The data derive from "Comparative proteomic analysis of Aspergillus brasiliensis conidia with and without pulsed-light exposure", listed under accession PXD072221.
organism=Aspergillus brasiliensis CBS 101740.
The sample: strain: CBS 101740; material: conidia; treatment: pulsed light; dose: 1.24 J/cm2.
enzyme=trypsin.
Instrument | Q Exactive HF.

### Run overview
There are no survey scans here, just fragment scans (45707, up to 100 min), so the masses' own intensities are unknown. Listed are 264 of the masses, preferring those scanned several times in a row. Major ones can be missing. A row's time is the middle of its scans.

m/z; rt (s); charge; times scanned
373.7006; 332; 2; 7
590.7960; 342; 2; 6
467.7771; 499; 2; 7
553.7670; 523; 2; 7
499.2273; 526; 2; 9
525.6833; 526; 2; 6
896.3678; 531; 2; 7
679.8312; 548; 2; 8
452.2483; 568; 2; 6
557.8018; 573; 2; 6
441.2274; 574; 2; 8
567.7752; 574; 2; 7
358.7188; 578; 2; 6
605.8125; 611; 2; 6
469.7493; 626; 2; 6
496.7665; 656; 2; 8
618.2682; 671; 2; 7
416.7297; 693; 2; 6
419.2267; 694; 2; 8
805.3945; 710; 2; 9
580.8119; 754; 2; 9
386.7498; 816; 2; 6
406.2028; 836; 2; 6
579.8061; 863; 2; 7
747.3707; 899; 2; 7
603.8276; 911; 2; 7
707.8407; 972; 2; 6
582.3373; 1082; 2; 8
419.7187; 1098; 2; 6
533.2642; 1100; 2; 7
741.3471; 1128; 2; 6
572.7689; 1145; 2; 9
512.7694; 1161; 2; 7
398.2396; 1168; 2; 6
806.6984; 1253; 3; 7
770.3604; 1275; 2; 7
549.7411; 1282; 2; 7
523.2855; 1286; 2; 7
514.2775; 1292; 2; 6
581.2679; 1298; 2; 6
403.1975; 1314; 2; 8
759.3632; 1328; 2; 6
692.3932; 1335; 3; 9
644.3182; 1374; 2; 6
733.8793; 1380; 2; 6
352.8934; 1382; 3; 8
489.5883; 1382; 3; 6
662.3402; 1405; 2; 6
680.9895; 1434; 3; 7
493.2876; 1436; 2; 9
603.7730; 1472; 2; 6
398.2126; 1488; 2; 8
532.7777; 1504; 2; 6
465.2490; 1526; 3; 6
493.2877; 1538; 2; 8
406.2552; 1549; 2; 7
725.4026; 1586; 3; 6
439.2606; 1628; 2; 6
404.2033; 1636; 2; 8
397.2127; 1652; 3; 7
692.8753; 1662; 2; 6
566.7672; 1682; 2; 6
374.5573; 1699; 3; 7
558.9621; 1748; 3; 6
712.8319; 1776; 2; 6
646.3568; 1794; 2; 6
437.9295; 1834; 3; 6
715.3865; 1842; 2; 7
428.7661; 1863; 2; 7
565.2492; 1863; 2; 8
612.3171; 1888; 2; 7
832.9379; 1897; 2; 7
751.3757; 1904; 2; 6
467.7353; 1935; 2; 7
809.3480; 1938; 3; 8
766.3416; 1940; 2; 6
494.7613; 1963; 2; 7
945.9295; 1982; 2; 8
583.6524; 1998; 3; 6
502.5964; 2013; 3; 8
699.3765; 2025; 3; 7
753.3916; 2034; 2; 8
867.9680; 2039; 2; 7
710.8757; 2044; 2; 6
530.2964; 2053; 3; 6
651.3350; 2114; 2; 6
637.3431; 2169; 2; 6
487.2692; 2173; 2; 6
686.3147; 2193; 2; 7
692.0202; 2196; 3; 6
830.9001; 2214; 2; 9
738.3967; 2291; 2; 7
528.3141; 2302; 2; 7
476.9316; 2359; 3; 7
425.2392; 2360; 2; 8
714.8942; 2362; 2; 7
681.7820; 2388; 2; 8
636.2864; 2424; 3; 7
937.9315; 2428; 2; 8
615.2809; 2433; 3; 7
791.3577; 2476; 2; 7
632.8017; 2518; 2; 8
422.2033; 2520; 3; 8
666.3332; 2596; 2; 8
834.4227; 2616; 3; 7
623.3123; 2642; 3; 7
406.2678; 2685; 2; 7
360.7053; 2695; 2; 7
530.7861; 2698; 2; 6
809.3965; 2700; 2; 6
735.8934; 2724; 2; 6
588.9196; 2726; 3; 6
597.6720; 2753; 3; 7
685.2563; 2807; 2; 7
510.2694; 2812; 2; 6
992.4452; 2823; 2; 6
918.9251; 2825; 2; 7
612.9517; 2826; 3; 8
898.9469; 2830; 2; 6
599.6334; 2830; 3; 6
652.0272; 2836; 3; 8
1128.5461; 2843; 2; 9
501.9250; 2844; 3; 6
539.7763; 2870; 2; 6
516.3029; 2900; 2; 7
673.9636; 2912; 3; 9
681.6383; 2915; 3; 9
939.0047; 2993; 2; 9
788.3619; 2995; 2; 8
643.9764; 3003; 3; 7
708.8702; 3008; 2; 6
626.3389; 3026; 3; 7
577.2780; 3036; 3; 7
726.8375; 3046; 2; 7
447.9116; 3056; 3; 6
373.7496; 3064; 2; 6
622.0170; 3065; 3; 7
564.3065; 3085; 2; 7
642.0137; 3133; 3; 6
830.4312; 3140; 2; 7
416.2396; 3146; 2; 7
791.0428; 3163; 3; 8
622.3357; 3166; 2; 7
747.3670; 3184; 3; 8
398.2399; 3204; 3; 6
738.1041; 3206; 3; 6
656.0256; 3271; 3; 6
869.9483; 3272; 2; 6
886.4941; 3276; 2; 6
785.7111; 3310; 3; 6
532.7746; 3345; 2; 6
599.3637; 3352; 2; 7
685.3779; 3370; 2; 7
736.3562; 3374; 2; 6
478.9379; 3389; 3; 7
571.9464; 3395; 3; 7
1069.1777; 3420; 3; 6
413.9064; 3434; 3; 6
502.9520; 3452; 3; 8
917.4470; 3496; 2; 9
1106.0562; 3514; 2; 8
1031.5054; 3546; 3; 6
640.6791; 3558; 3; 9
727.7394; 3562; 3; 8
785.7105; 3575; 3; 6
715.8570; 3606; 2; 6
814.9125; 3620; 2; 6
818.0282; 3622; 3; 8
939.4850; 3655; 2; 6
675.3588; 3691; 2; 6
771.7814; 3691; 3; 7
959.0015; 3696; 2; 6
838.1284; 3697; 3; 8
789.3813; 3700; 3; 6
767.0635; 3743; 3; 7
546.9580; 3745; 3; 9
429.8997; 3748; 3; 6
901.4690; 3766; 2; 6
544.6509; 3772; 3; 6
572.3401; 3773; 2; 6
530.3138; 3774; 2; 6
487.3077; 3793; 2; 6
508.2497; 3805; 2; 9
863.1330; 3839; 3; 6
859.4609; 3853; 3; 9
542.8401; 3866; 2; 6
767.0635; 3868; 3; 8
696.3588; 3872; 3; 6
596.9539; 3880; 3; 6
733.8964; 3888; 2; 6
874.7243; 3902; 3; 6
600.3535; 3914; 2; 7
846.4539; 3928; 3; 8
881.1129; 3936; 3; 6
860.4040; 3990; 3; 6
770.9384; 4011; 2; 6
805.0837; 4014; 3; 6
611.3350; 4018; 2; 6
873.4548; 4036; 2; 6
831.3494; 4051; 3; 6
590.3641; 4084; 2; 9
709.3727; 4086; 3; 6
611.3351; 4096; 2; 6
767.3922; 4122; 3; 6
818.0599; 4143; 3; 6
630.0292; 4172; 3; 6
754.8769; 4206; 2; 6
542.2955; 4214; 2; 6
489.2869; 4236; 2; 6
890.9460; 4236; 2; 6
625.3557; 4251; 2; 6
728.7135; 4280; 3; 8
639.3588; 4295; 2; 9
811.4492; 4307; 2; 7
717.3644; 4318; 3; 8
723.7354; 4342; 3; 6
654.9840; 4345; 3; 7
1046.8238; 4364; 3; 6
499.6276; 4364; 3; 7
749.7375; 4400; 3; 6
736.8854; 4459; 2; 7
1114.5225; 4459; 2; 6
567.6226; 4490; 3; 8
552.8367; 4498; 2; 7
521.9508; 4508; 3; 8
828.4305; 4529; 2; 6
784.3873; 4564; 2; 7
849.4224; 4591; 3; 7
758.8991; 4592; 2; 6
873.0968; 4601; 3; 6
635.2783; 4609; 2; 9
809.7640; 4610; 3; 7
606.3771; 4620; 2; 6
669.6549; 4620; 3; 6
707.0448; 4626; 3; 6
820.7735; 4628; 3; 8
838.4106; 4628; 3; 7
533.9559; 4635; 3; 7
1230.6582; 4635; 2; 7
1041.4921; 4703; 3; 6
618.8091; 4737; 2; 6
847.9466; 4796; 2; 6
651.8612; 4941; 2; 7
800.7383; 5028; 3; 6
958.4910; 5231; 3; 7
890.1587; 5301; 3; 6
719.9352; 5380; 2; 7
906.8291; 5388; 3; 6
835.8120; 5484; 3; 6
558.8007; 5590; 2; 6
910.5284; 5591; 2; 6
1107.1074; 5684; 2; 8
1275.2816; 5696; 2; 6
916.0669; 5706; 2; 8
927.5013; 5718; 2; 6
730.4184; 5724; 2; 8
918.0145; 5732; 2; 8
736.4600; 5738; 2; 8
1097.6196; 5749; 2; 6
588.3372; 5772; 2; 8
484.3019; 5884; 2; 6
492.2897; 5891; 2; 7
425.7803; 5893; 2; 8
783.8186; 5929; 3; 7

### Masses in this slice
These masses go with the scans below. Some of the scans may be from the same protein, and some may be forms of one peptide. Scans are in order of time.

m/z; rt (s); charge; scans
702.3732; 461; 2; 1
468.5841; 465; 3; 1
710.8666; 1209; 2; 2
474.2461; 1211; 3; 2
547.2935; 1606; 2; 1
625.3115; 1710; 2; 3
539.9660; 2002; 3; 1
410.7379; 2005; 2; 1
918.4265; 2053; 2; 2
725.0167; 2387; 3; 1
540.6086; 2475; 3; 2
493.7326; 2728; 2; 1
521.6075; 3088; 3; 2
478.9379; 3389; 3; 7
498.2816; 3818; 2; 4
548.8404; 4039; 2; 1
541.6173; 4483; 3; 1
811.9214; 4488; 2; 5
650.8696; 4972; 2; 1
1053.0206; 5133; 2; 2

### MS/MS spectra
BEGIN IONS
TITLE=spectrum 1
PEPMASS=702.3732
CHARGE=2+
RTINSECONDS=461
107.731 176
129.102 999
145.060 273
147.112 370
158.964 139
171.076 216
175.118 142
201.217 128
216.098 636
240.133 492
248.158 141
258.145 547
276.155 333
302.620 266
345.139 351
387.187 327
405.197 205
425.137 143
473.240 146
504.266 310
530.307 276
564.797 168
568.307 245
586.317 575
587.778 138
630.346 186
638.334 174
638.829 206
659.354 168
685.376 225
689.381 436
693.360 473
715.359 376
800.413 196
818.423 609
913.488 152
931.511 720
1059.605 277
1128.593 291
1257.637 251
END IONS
Leading candidate: SGAEKLEGKVEEK
Match confidence: near certain
Could also be: -
Peaks accounted for: 129.102 is y1-H2O, 145.060 is b2, 147.112 is y1, 216.098 is b3, 258.145 is y2-H2O, 276.155 is y2, 345.139 is b4, 387.187 is y3-H2O, 405.197 is y3, 473.240 is b5, 504.266 is y4, 530.307 is y9 2+, 564.797 is b11 2+, 568.307 is b6-H2O, 586.317 is b6, 630.346 is y11 2+, 689.381 is y6, 693.360 is parent-H2O 2+, 715.359 is b7, 800.413 is y7-H2O, 818.423 is y7, 913.488 is y8-H2O, 931.511 is y8, 1059.605 is y9, 1128.593 is b11, 1257.637 is b12

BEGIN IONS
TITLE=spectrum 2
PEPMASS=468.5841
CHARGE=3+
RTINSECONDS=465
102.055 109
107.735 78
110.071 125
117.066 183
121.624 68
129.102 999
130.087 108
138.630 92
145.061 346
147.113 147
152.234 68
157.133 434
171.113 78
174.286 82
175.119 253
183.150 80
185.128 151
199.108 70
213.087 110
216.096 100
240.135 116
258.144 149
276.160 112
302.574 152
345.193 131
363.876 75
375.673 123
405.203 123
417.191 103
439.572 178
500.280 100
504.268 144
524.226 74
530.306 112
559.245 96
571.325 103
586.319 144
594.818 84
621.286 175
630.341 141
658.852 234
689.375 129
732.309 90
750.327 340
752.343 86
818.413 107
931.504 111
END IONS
The same neutral mass as scan 1, in a different charge state and at about the same time. Recurring here: scan 1's y2, y3, y4, y6, y7, y8, y9 2+ and y11 2+.
Leading candidate: SGAEKLEGKVEEK
Match confidence: near certain
Could also be: -
Peaks accounted for: 102.055 is imm E, 117.066 is a2, 129.102 is y1-H2O, 130.087 is y1-NH3, 145.061 is b2, 147.113 is y1, 216.096 is b3, 258.144 is y2-H2O, 276.160 is y2, 345.193 is y6 2+, 405.203 is y3, 439.572 is y12 3+, 500.280 is b10 2+, 504.268 is y4, 530.306 is y9 2+, 586.319 is b6, 594.818 is y10 2+, 630.341 is y11 2+, 658.852 is y12 2+, 689.375 is y6, 818.413 is y7, 931.504 is y8

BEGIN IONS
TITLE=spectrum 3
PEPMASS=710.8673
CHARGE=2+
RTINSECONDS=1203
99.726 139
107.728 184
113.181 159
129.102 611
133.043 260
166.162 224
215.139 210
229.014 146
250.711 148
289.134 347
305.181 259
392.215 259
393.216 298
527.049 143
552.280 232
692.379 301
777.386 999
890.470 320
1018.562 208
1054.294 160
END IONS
Leading candidate: ELC[Carbamidomethyl]KLPQGQGYK
Match confidence: very likely
Could also be: -
Peaks accounted for: 129.102 is y1-H2O, 133.043 is imm C(cam), 215.139 is a2, 552.280 is y5, 777.386 is y7, 890.470 is y8, 1018.562 is y9

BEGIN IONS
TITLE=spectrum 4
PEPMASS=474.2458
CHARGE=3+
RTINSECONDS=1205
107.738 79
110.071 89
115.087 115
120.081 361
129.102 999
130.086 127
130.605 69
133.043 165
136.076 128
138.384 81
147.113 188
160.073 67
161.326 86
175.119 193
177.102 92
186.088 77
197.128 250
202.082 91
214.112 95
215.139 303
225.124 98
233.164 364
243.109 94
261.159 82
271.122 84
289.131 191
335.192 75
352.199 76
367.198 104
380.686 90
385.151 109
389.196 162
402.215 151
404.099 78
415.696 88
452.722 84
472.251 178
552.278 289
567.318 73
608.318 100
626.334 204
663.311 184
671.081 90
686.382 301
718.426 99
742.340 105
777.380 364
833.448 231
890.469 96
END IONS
Same neutral mass as scan 3, at another charge and at about the same time. The peaks in common include scan 3's y5, y7 and y8.
Leading candidate: ELC[Carbamidomethyl]KLPQGQGYK
Match confidence: very likely
Could also be: -
Peaks accounted for: 129.102 is y1-H2O, 130.086 is y1-NH3, 133.043 is imm C(cam), 136.076 is imm Y, 147.113 is y1, 215.139 is a2, 225.124 is b2-H2O, 243.109 is internal-GQG, 367.198 is y3, 380.686 is y7-NH3 2+, 385.151 is b3-H2O, 389.196 is y7 2+, 402.215 is internal-LC[Carbamidomethyl]K, 552.278 is y5, 626.334 is b5-H2O, 663.311 is y6-NH3, 777.380 is y7, 890.469 is y8

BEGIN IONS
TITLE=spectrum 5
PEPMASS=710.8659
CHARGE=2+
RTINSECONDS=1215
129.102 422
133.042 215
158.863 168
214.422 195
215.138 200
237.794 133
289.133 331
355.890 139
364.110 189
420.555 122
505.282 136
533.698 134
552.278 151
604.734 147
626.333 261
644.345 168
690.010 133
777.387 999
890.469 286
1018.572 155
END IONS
The same neutral mass as scan 4, at another charge and at about the same time. Recurring here: scan 4's y5, y7 and y8.
Leading candidate: ELC[Carbamidomethyl]KLPQGQGYK
Match confidence: very likely
Could also be: -
Peaks accounted for: 129.102 is y1-H2O, 133.042 is imm C(cam), 215.138 is a2, 289.133 is internal-C[Carbamidomethyl]K, 552.278 is y5, 626.333 is b5-H2O, 644.345 is b5, 777.387 is y7, 890.469 is y8, 1018.572 is y9

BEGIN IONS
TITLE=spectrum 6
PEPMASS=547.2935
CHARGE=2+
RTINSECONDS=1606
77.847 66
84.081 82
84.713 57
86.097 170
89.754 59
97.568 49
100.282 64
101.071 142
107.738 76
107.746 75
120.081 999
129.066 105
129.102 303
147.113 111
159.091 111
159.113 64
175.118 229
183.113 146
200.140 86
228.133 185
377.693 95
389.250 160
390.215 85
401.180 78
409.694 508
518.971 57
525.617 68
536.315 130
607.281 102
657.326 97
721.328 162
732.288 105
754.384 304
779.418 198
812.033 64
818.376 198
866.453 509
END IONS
Leading candidate: GAVSGWFGGKK
Match confidence: near certain
Could also be: -
Peaks accounted for: 84.081 is imm K-NH3, 101.071 is a2, 120.081 is imm F, 129.066 is b2, 129.102 is y1-H2O, 147.113 is y1, 159.091 is imm W, 200.140 is a3, 228.133 is b3, 389.250 is y4, 390.215 is y7 2+, 536.315 is y5, 779.418 is y7, 866.453 is y8

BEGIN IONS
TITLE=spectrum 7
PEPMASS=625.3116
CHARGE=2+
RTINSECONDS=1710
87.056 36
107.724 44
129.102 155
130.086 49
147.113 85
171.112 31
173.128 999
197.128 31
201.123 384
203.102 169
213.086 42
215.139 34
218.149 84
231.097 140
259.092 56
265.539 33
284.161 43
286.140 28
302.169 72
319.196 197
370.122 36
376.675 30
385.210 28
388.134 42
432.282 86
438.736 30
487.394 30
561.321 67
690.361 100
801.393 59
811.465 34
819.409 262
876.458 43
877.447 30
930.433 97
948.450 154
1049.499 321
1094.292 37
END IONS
Leading candidate: SLTEEEEITAK
Match confidence: near certain
Could also be: -
Peaks accounted for: 129.102 is y1-H2O, 130.086 is y1-NH3, 147.113 is y1, 173.128 is a2, 197.128 is internal-LT-H2O, 201.123 is b2, 203.102 is internal-TE-CO, 213.086 is internal-TE-H2O, 215.139 is internal-LT, 218.149 is y2, 231.097 is internal-TE, 259.092 is internal-EE, 284.161 is b3-H2O, 302.169 is b3, 319.196 is y3, 370.122 is internal-EEE-H2O, 388.134 is internal-EEE, 432.282 is y4, 561.321 is y5, 690.361 is y6, 801.393 is y7-H2O, 819.409 is y7, 930.433 is y8-H2O, 948.450 is y8, 1049.499 is y9

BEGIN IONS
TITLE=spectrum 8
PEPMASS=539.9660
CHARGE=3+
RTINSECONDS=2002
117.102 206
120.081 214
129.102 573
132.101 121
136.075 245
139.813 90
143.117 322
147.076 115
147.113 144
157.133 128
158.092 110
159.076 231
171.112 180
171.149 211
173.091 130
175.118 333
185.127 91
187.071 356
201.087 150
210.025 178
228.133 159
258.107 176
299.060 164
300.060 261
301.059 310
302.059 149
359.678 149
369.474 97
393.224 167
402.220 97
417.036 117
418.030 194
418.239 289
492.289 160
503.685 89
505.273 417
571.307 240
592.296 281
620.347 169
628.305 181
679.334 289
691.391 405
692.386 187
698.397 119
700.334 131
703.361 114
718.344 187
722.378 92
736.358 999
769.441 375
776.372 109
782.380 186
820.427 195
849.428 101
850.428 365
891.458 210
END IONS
Leading candidate: VVKEIEALGSSSGSVR
Match confidence: near certain
Could also be: -
Peaks accounted for: 158.092 is y1-NH3, 171.149 is a2, 175.118 is y1, 359.678 is y8-H2O 2+, 418.239 is y4, 505.273 is y5, 592.296 is y6, 679.334 is y7, 698.397 is b6, 718.344 is y8-H2O, 722.378 is b15 2+, 736.358 is y8, 769.441 is b7, 849.428 is y9

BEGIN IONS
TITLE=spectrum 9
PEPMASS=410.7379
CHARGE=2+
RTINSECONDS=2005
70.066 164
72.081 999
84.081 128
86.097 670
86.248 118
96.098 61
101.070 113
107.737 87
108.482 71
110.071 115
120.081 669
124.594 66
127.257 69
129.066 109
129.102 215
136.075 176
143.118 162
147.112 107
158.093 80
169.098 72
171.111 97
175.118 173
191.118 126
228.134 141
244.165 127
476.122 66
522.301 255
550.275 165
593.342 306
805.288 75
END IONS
Leading candidate: GAVAFISR
Match confidence: toss-up
Could also be: -
Peaks accounted for: 72.081 is imm V, 86.097 is imm L/I, 101.070 is a2, 120.081 is imm F, 129.066 is b2, 143.118 is internal-AV-CO, 158.093 is y1-NH3, 171.111 is internal-AV, 175.118 is y1, 228.134 is b3, 522.301 is y4, 593.342 is y5

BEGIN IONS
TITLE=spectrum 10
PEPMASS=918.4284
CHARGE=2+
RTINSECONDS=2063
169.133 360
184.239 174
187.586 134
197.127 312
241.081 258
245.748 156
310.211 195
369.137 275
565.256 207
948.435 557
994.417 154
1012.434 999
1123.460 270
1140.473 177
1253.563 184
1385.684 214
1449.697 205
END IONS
Leading candidate: EEQPVLQPM[Oxidation]SQDYGAK
Match confidence: toss-up
Could also be: -
Peaks accounted for: 169.133 is internal-PV-CO, 197.127 is internal-PV, 241.081 is b2-H2O, 310.211 is internal-PVL, 369.137 is b3-H2O, 565.256 is b5-H2O, 994.417 is y9-H2O, 1012.434 is y9, 1123.460 is y10-NH3, 1253.563 is y11, 1449.697 is y13

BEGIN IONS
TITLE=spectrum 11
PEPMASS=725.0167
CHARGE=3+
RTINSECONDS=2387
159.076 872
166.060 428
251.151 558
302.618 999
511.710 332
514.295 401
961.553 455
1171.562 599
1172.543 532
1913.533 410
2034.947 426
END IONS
Leading candidate: TGASSIEDLQNDTSASAQHLK
Match confidence: toss-up
Could also be: -
Peaks accounted for: 159.076 is b2, 1171.562 is y11

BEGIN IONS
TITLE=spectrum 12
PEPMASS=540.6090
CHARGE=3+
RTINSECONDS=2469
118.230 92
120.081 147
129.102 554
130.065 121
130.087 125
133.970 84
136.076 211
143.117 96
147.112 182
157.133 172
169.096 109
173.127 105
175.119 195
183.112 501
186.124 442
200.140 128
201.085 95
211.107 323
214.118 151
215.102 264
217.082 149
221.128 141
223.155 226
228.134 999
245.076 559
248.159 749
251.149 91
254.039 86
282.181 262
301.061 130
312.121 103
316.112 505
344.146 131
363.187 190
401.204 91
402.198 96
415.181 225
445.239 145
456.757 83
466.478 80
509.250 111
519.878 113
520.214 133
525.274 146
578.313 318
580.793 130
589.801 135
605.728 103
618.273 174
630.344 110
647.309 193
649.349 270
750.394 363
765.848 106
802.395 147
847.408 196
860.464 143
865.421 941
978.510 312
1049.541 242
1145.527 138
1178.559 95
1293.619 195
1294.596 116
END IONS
Leading candidate: LNVDEAIDTASKDTK
Match confidence: near certain
Could also be: -
Peaks accounted for: 129.102 is y1-H2O, 130.087 is y1-NH3, 147.112 is y1, 186.124 is internal-NV-CO, 200.140 is a2, 201.085 is internal-EA, 211.107 is b2-NH3, 214.118 is internal-NV, 215.102 is internal-VD, 217.082 is internal-DT, 228.134 is b2, 245.076 is internal-DE, 248.159 is y2, 316.112 is internal-DEA, 344.146 is internal-VDE, 363.187 is y3, 401.204 is internal-AIDT, 402.198 is internal-ASKD, 415.181 is internal-VDEA, 525.274 is y10 2+, 578.313 is y5, 580.793 is y11-H2O 2+, 589.801 is y11 2+, 647.309 is y12 2+, 649.349 is y6, 750.394 is y7, 847.408 is y8-H2O, 865.421 is y8, 978.510 is y9, 1049.541 is y10, 1293.619 is y12

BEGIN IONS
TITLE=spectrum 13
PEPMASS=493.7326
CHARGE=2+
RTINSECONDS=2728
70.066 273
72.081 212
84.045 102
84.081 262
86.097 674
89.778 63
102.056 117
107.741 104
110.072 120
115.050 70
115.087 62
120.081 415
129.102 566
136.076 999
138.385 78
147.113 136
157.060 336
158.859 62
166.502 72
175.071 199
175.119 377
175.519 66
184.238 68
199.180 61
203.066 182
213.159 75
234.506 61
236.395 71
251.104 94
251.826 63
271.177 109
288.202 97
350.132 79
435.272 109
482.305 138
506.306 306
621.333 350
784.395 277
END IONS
Leading candidate: SDYDAFIR
Match confidence: near certain
Could also be: -
Peaks accounted for: 86.097 is imm L/I, 120.081 is imm F, 136.076 is imm Y, 175.071 is a2, 175.119 is y1, 203.066 is b2, 271.177 is y2-NH3, 288.202 is y2, 350.132 is internal-YDA, 435.272 is y3, 506.306 is y4, 621.333 is y5, 784.395 is y6

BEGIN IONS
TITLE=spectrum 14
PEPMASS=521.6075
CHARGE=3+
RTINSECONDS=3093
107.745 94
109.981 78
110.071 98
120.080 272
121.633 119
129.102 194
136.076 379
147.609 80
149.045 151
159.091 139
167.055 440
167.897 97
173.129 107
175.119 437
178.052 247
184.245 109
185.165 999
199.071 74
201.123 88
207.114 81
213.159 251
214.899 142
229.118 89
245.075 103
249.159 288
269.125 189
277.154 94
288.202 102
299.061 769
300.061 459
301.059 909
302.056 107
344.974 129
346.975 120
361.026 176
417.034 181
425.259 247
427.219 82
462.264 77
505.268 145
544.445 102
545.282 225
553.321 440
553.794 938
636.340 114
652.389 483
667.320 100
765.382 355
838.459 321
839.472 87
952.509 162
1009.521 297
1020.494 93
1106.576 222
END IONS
Leading candidate: IVEDPGNWVQHLR
Match confidence: near certain
Could also be: -
Peaks accounted for: 110.071 is imm H, 159.091 is imm W, 175.119 is y1, 185.165 is a2, 201.123 is internal-VE-CO, 213.159 is b2, 229.118 is internal-VE, 245.075 is internal-ED, 269.125 is internal-PGN, 288.202 is y2, 425.259 is y3, 505.268 is y8 2+, 545.282 is y9-NH3 2+, 553.321 is y4, 553.794 is y9 2+, 652.389 is y5, 667.320 is y11-NH3 2+, 838.459 is y6, 952.509 is y7, 1009.521 is y8, 1106.576 is y9

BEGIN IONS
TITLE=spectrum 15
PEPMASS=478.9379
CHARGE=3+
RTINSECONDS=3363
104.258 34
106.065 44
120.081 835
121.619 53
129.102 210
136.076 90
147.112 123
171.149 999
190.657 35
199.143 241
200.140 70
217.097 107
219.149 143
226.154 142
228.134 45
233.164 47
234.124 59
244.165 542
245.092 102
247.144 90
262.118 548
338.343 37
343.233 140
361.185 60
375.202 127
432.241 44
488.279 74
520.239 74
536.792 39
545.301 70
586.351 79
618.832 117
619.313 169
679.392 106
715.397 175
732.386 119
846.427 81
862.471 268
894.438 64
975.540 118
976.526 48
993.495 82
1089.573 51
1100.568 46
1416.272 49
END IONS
Leading candidate: VVFNLFEKDVPK
Match confidence: near certain
Could also be: -
Peaks accounted for: 120.081 is imm F, 129.102 is y1-H2O, 147.112 is y1, 171.149 is a2, 199.143 is b2, 200.140 is internal-NL-CO, 219.149 is internal-VF-CO, 226.154 is y2-H2O, 228.134 is internal-NL, 234.124 is internal-FN-CO, 244.165 is y2, 247.144 is internal-VF, 262.118 is internal-FN, 343.233 is y3, 361.185 is internal-VFN, 375.202 is internal-FNL, 488.279 is y8 2+, 520.239 is internal-FEKD, 536.792 is y9-NH3 2+, 545.301 is y9 2+, 586.351 is y5, 618.832 is y10 2+, 715.397 is y6, 862.471 is y7, 975.540 is y8, 1089.573 is y9

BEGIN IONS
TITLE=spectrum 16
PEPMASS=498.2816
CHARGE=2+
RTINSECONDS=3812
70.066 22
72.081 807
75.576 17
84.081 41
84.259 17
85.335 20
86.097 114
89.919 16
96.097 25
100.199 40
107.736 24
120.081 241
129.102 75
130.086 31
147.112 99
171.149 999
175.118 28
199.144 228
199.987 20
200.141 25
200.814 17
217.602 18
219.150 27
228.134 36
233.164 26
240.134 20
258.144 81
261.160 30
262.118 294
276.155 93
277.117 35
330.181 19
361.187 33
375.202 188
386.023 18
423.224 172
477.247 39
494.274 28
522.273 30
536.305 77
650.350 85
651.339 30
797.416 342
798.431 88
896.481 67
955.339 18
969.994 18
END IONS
Against scan 15, the neutral mass is about 439.24 Da lighter. Shared peaks include that scan's b2 and y1. Shifted by that mass: scan 15's y6 to 276.155 (y2 here), y7 to 423.224 (y3 here), y8 to 536.305 (y4 here).
Leading candidate: VVFNLFEK
Match confidence: near certain
Could also be: -
Peaks accounted for: 72.081 is imm V, 84.081 is imm K-NH3, 86.097 is imm L/I, 120.081 is imm F, 129.102 is y1-H2O, 130.086 is y1-NH3, 147.112 is y1, 171.149 is a2, 199.144 is b2, 200.141 is internal-NL-CO, 228.134 is internal-NL, 233.164 is internal-LF-CO, 258.144 is y2-H2O, 261.160 is internal-LF, 262.118 is internal-FN, 276.155 is y2, 277.117 is internal-FE, 361.187 is internal-VFN, 375.202 is internal-FNL, 423.224 is y3, 522.273 is internal-FNLF, 536.305 is y4, 650.350 is y5, 797.416 is y6, 896.481 is y7

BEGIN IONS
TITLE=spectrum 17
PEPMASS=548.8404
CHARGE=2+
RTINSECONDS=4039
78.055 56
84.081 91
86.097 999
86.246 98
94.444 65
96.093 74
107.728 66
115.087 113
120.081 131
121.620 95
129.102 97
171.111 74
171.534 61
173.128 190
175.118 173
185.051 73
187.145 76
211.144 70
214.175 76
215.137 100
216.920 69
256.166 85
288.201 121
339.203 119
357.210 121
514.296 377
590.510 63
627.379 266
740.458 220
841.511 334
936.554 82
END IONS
Leading candidate: AAITLLPELR
Match confidence: near certain
Could also be: -
Peaks accounted for: 86.097 is imm L/I, 115.087 is a2, 175.118 is y1, 187.145 is internal-IT-CO, 211.144 is internal-LP, 215.137 is internal-IT, 256.166 is b3, 288.201 is y2, 339.203 is b4-H2O, 357.210 is b4, 514.296 is y4, 627.379 is y5, 740.458 is y6, 841.511 is y7

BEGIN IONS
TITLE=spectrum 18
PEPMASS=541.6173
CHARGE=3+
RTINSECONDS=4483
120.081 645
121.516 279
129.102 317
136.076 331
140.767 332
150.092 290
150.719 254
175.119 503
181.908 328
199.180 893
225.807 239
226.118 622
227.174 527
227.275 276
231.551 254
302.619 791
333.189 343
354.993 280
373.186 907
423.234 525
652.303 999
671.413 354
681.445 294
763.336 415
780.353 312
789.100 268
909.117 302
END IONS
Leading candidate: IIPQFMLQGGDFTR
Match confidence: very likely
Could also be: -
Peaks accounted for: 120.081 is imm F, 175.119 is y1, 199.180 is a2, 226.118 is internal-PQ, 227.174 is b2, 373.186 is internal-PQF, 423.234 is y3, 652.303 is y6, 763.336 is y7-NH3, 780.353 is y7

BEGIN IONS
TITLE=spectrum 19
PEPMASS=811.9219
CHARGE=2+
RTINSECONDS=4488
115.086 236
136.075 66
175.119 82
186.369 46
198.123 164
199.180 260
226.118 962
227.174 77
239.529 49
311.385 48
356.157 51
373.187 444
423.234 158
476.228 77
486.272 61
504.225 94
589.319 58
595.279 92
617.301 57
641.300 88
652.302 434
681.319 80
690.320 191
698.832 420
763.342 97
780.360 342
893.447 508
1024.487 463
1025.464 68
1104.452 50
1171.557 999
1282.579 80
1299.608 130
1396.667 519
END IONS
The same neutral mass as scan 18, in a different charge state and at about the same time. Recurring here: that scan's b2, y1, y3, y6 and y7.
Leading candidate: IIPQFMLQGGDFTR
Match confidence: near certain
Could also be: -
Peaks accounted for: 175.119 is y1, 198.123 is internal-PQ-CO, 199.180 is a2, 226.118 is internal-PQ, 227.174 is b2, 373.187 is internal-PQF, 423.234 is y3, 486.272 is internal-IPQF, 504.225 is y9-NH3 2+, 595.279 is y5, 641.300 is y11-H2O 2+, 652.302 is y6, 690.320 is y12-NH3 2+, 698.832 is y12 2+, 763.342 is y7-NH3, 780.360 is y7, 893.447 is y8, 1024.487 is y9, 1171.557 is y10, 1282.579 is y11-NH3, 1299.608 is y11, 1396.667 is y12

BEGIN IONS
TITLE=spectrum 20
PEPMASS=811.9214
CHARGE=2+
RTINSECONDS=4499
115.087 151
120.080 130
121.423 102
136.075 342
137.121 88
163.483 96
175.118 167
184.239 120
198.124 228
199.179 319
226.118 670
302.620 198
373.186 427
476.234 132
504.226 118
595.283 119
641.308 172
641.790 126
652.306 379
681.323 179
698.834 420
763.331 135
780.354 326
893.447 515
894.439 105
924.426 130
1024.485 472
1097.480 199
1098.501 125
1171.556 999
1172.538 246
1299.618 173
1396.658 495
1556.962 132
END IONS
Same precursor as scan 19 and at about the same time. Shared peaks include that scan's y6, y7, y8, y9, y10, y11, y12 and y12 2+.
Leading candidate: IIPQFMLQGGDFTR
Match confidence: near certain
Could also be: -
Peaks accounted for: 120.080 is imm F, 175.118 is y1, 198.124 is internal-PQ-CO, 199.179 is a2, 226.118 is internal-PQ, 373.186 is internal-PQF, 504.226 is y9-NH3 2+, 595.283 is y5, 641.308 is y11-H2O 2+, 641.790 is y11-NH3 2+, 652.306 is y6, 698.834 is y12 2+, 763.331 is y7-NH3, 780.354 is y7, 893.447 is y8, 1024.485 is y9, 1171.556 is y10, 1299.618 is y11, 1396.658 is y12

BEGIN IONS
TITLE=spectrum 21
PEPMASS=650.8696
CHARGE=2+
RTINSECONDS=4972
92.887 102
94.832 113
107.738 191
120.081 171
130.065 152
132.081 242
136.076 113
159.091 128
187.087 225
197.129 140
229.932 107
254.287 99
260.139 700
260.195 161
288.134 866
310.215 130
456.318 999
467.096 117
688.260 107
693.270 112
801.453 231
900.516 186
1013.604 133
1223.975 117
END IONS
Leading candidate: TWLVDMVPVLK
Match confidence: near certain
Could also be: -
Peaks accounted for: 159.091 is imm W, 197.129 is internal-VP, 260.139 is a2, 260.195 is y2, 288.134 is b2, 310.215 is internal-PVL, 456.318 is y4, 801.453 is y7, 900.516 is y8, 1013.604 is y9

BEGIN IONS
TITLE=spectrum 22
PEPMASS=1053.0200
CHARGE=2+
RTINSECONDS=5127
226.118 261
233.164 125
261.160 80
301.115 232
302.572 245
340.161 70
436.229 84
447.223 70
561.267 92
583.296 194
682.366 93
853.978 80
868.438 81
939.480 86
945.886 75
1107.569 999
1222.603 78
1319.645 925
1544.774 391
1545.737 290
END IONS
Leading candidate: FLGENPQPDPAAWVFGFGR
Match confidence: near certain
Could also be: -
Peaks accounted for: 226.118 is internal-PQ, 233.164 is a2, 261.160 is b2, 301.115 is internal-GEN, 340.161 is internal-NPQ, 436.229 is y4, 447.223 is b4, 561.267 is b5, 583.296 is y5, 682.366 is y6, 868.438 is y7, 939.480 is y8, 1107.569 is y10, 1222.603 is y11, 1319.645 is y12, 1544.774 is y14

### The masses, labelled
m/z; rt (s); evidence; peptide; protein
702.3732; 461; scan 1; SGAEKLEGKVEEK; Calcofluor white hypersensitive protein (A0A1L9UJY3)
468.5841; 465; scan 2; SGAEKLEGKVEEK; Calcofluor white hypersensitive protein (A0A1L9UJY3)
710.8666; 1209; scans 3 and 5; ELC[Carbamidomethyl]KLPQGQGYK; Peptidyl-prolyl cis-trans isomerase (A0A1L9UMX5)
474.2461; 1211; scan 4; ELC[Carbamidomethyl]KLPQGQGYK; Peptidyl-prolyl cis-trans isomerase (A0A1L9UMX5)
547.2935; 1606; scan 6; GAVSGWFGGKK; Calcofluor white hypersensitive protein (A0A1L9UJY3)
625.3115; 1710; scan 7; SLTEEEEITAK; O-methylsterigmatocystin oxidoreductase (A0A1L9UB58)
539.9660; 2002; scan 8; VVKEIEALGSSSGSVR; Peptidyl-prolyl cis-trans isomerase (A0A1L9UMX5)
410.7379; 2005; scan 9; GAVAFISR (uncertain); Peptide hydrolase (A0A1L9U9T4), if the peptide is right
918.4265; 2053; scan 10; EEQPVLQPM[Oxidation]SQDYGAK (uncertain); 40S ribosomal protein S3 (A0A1L9UFR2), if the peptide is right
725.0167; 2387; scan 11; TGASSIEDLQNDTSASAQHLK (uncertain); Uncharacterized protein (A0A1L9UCU3), if the peptide is right
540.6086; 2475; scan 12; LNVDEAIDTASKDTK; Calcofluor white hypersensitive protein (A0A1L9UJY3)
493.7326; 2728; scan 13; SDYDAFIR; Peptide hydrolase (A0A1L9U9T4)
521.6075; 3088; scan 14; IVEDPGNWVQHLR; O-methylsterigmatocystin oxidoreductase (A0A1L9UB58)
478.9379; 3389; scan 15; VVFNLFEKDVPK; Peptidyl-prolyl cis-trans isomerase (A0A1L9UMX5)
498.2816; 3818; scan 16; VVFNLFEK; Peptidyl-prolyl cis-trans isomerase (A0A1L9UMX5)
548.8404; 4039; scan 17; AAITLLPELR; Uncharacterized protein (A0A1L9UCU3)
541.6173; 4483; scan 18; IIPQFMLQGGDFTR; Peptidyl-prolyl cis-trans isomerase (A0A1L9UMX5)
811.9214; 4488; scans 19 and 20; IIPQFMLQGGDFTR; Peptidyl-prolyl cis-trans isomerase (A0A1L9UMX5)
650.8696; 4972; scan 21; TWLVDMVPVLK; O-methylsterigmatocystin oxidoreductase (A0A1L9UB58)
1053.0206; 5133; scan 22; FLGENPQPDPAAWVFGFGR; O-methylsterigmatocystin oxidoreductase (A0A1L9UB58)

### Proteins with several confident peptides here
- Scans 1, 2, 6 and 12: 3 peptides of Calcofluor white hypersensitive protein (ASPBRDRAFT_43371, A0A1L9UJY3). These scans cover residues 66-80, 99-111 and 117-127 of its 127 residues.
- Scans 3, 4, 5, 8, 15, 16, 18, 19 and 20: 5 peptides of Peptidyl-prolyl cis-trans isomerase (ASPBRDRAFT_42598, A0A1L9UMX5). These scans cover residues 26-37, 44-55, 62-75 and 146-161 of its 174 residues.
- Scans 7, 14, 21 and 22: 4 peptides of O-methylsterigmatocystin oxidoreductase (ASPBRDRAFT_46187, A0A1L9UB58). These scans cover residues 161-173, 215-225, 287-297 and 421-439 of its 509 residues.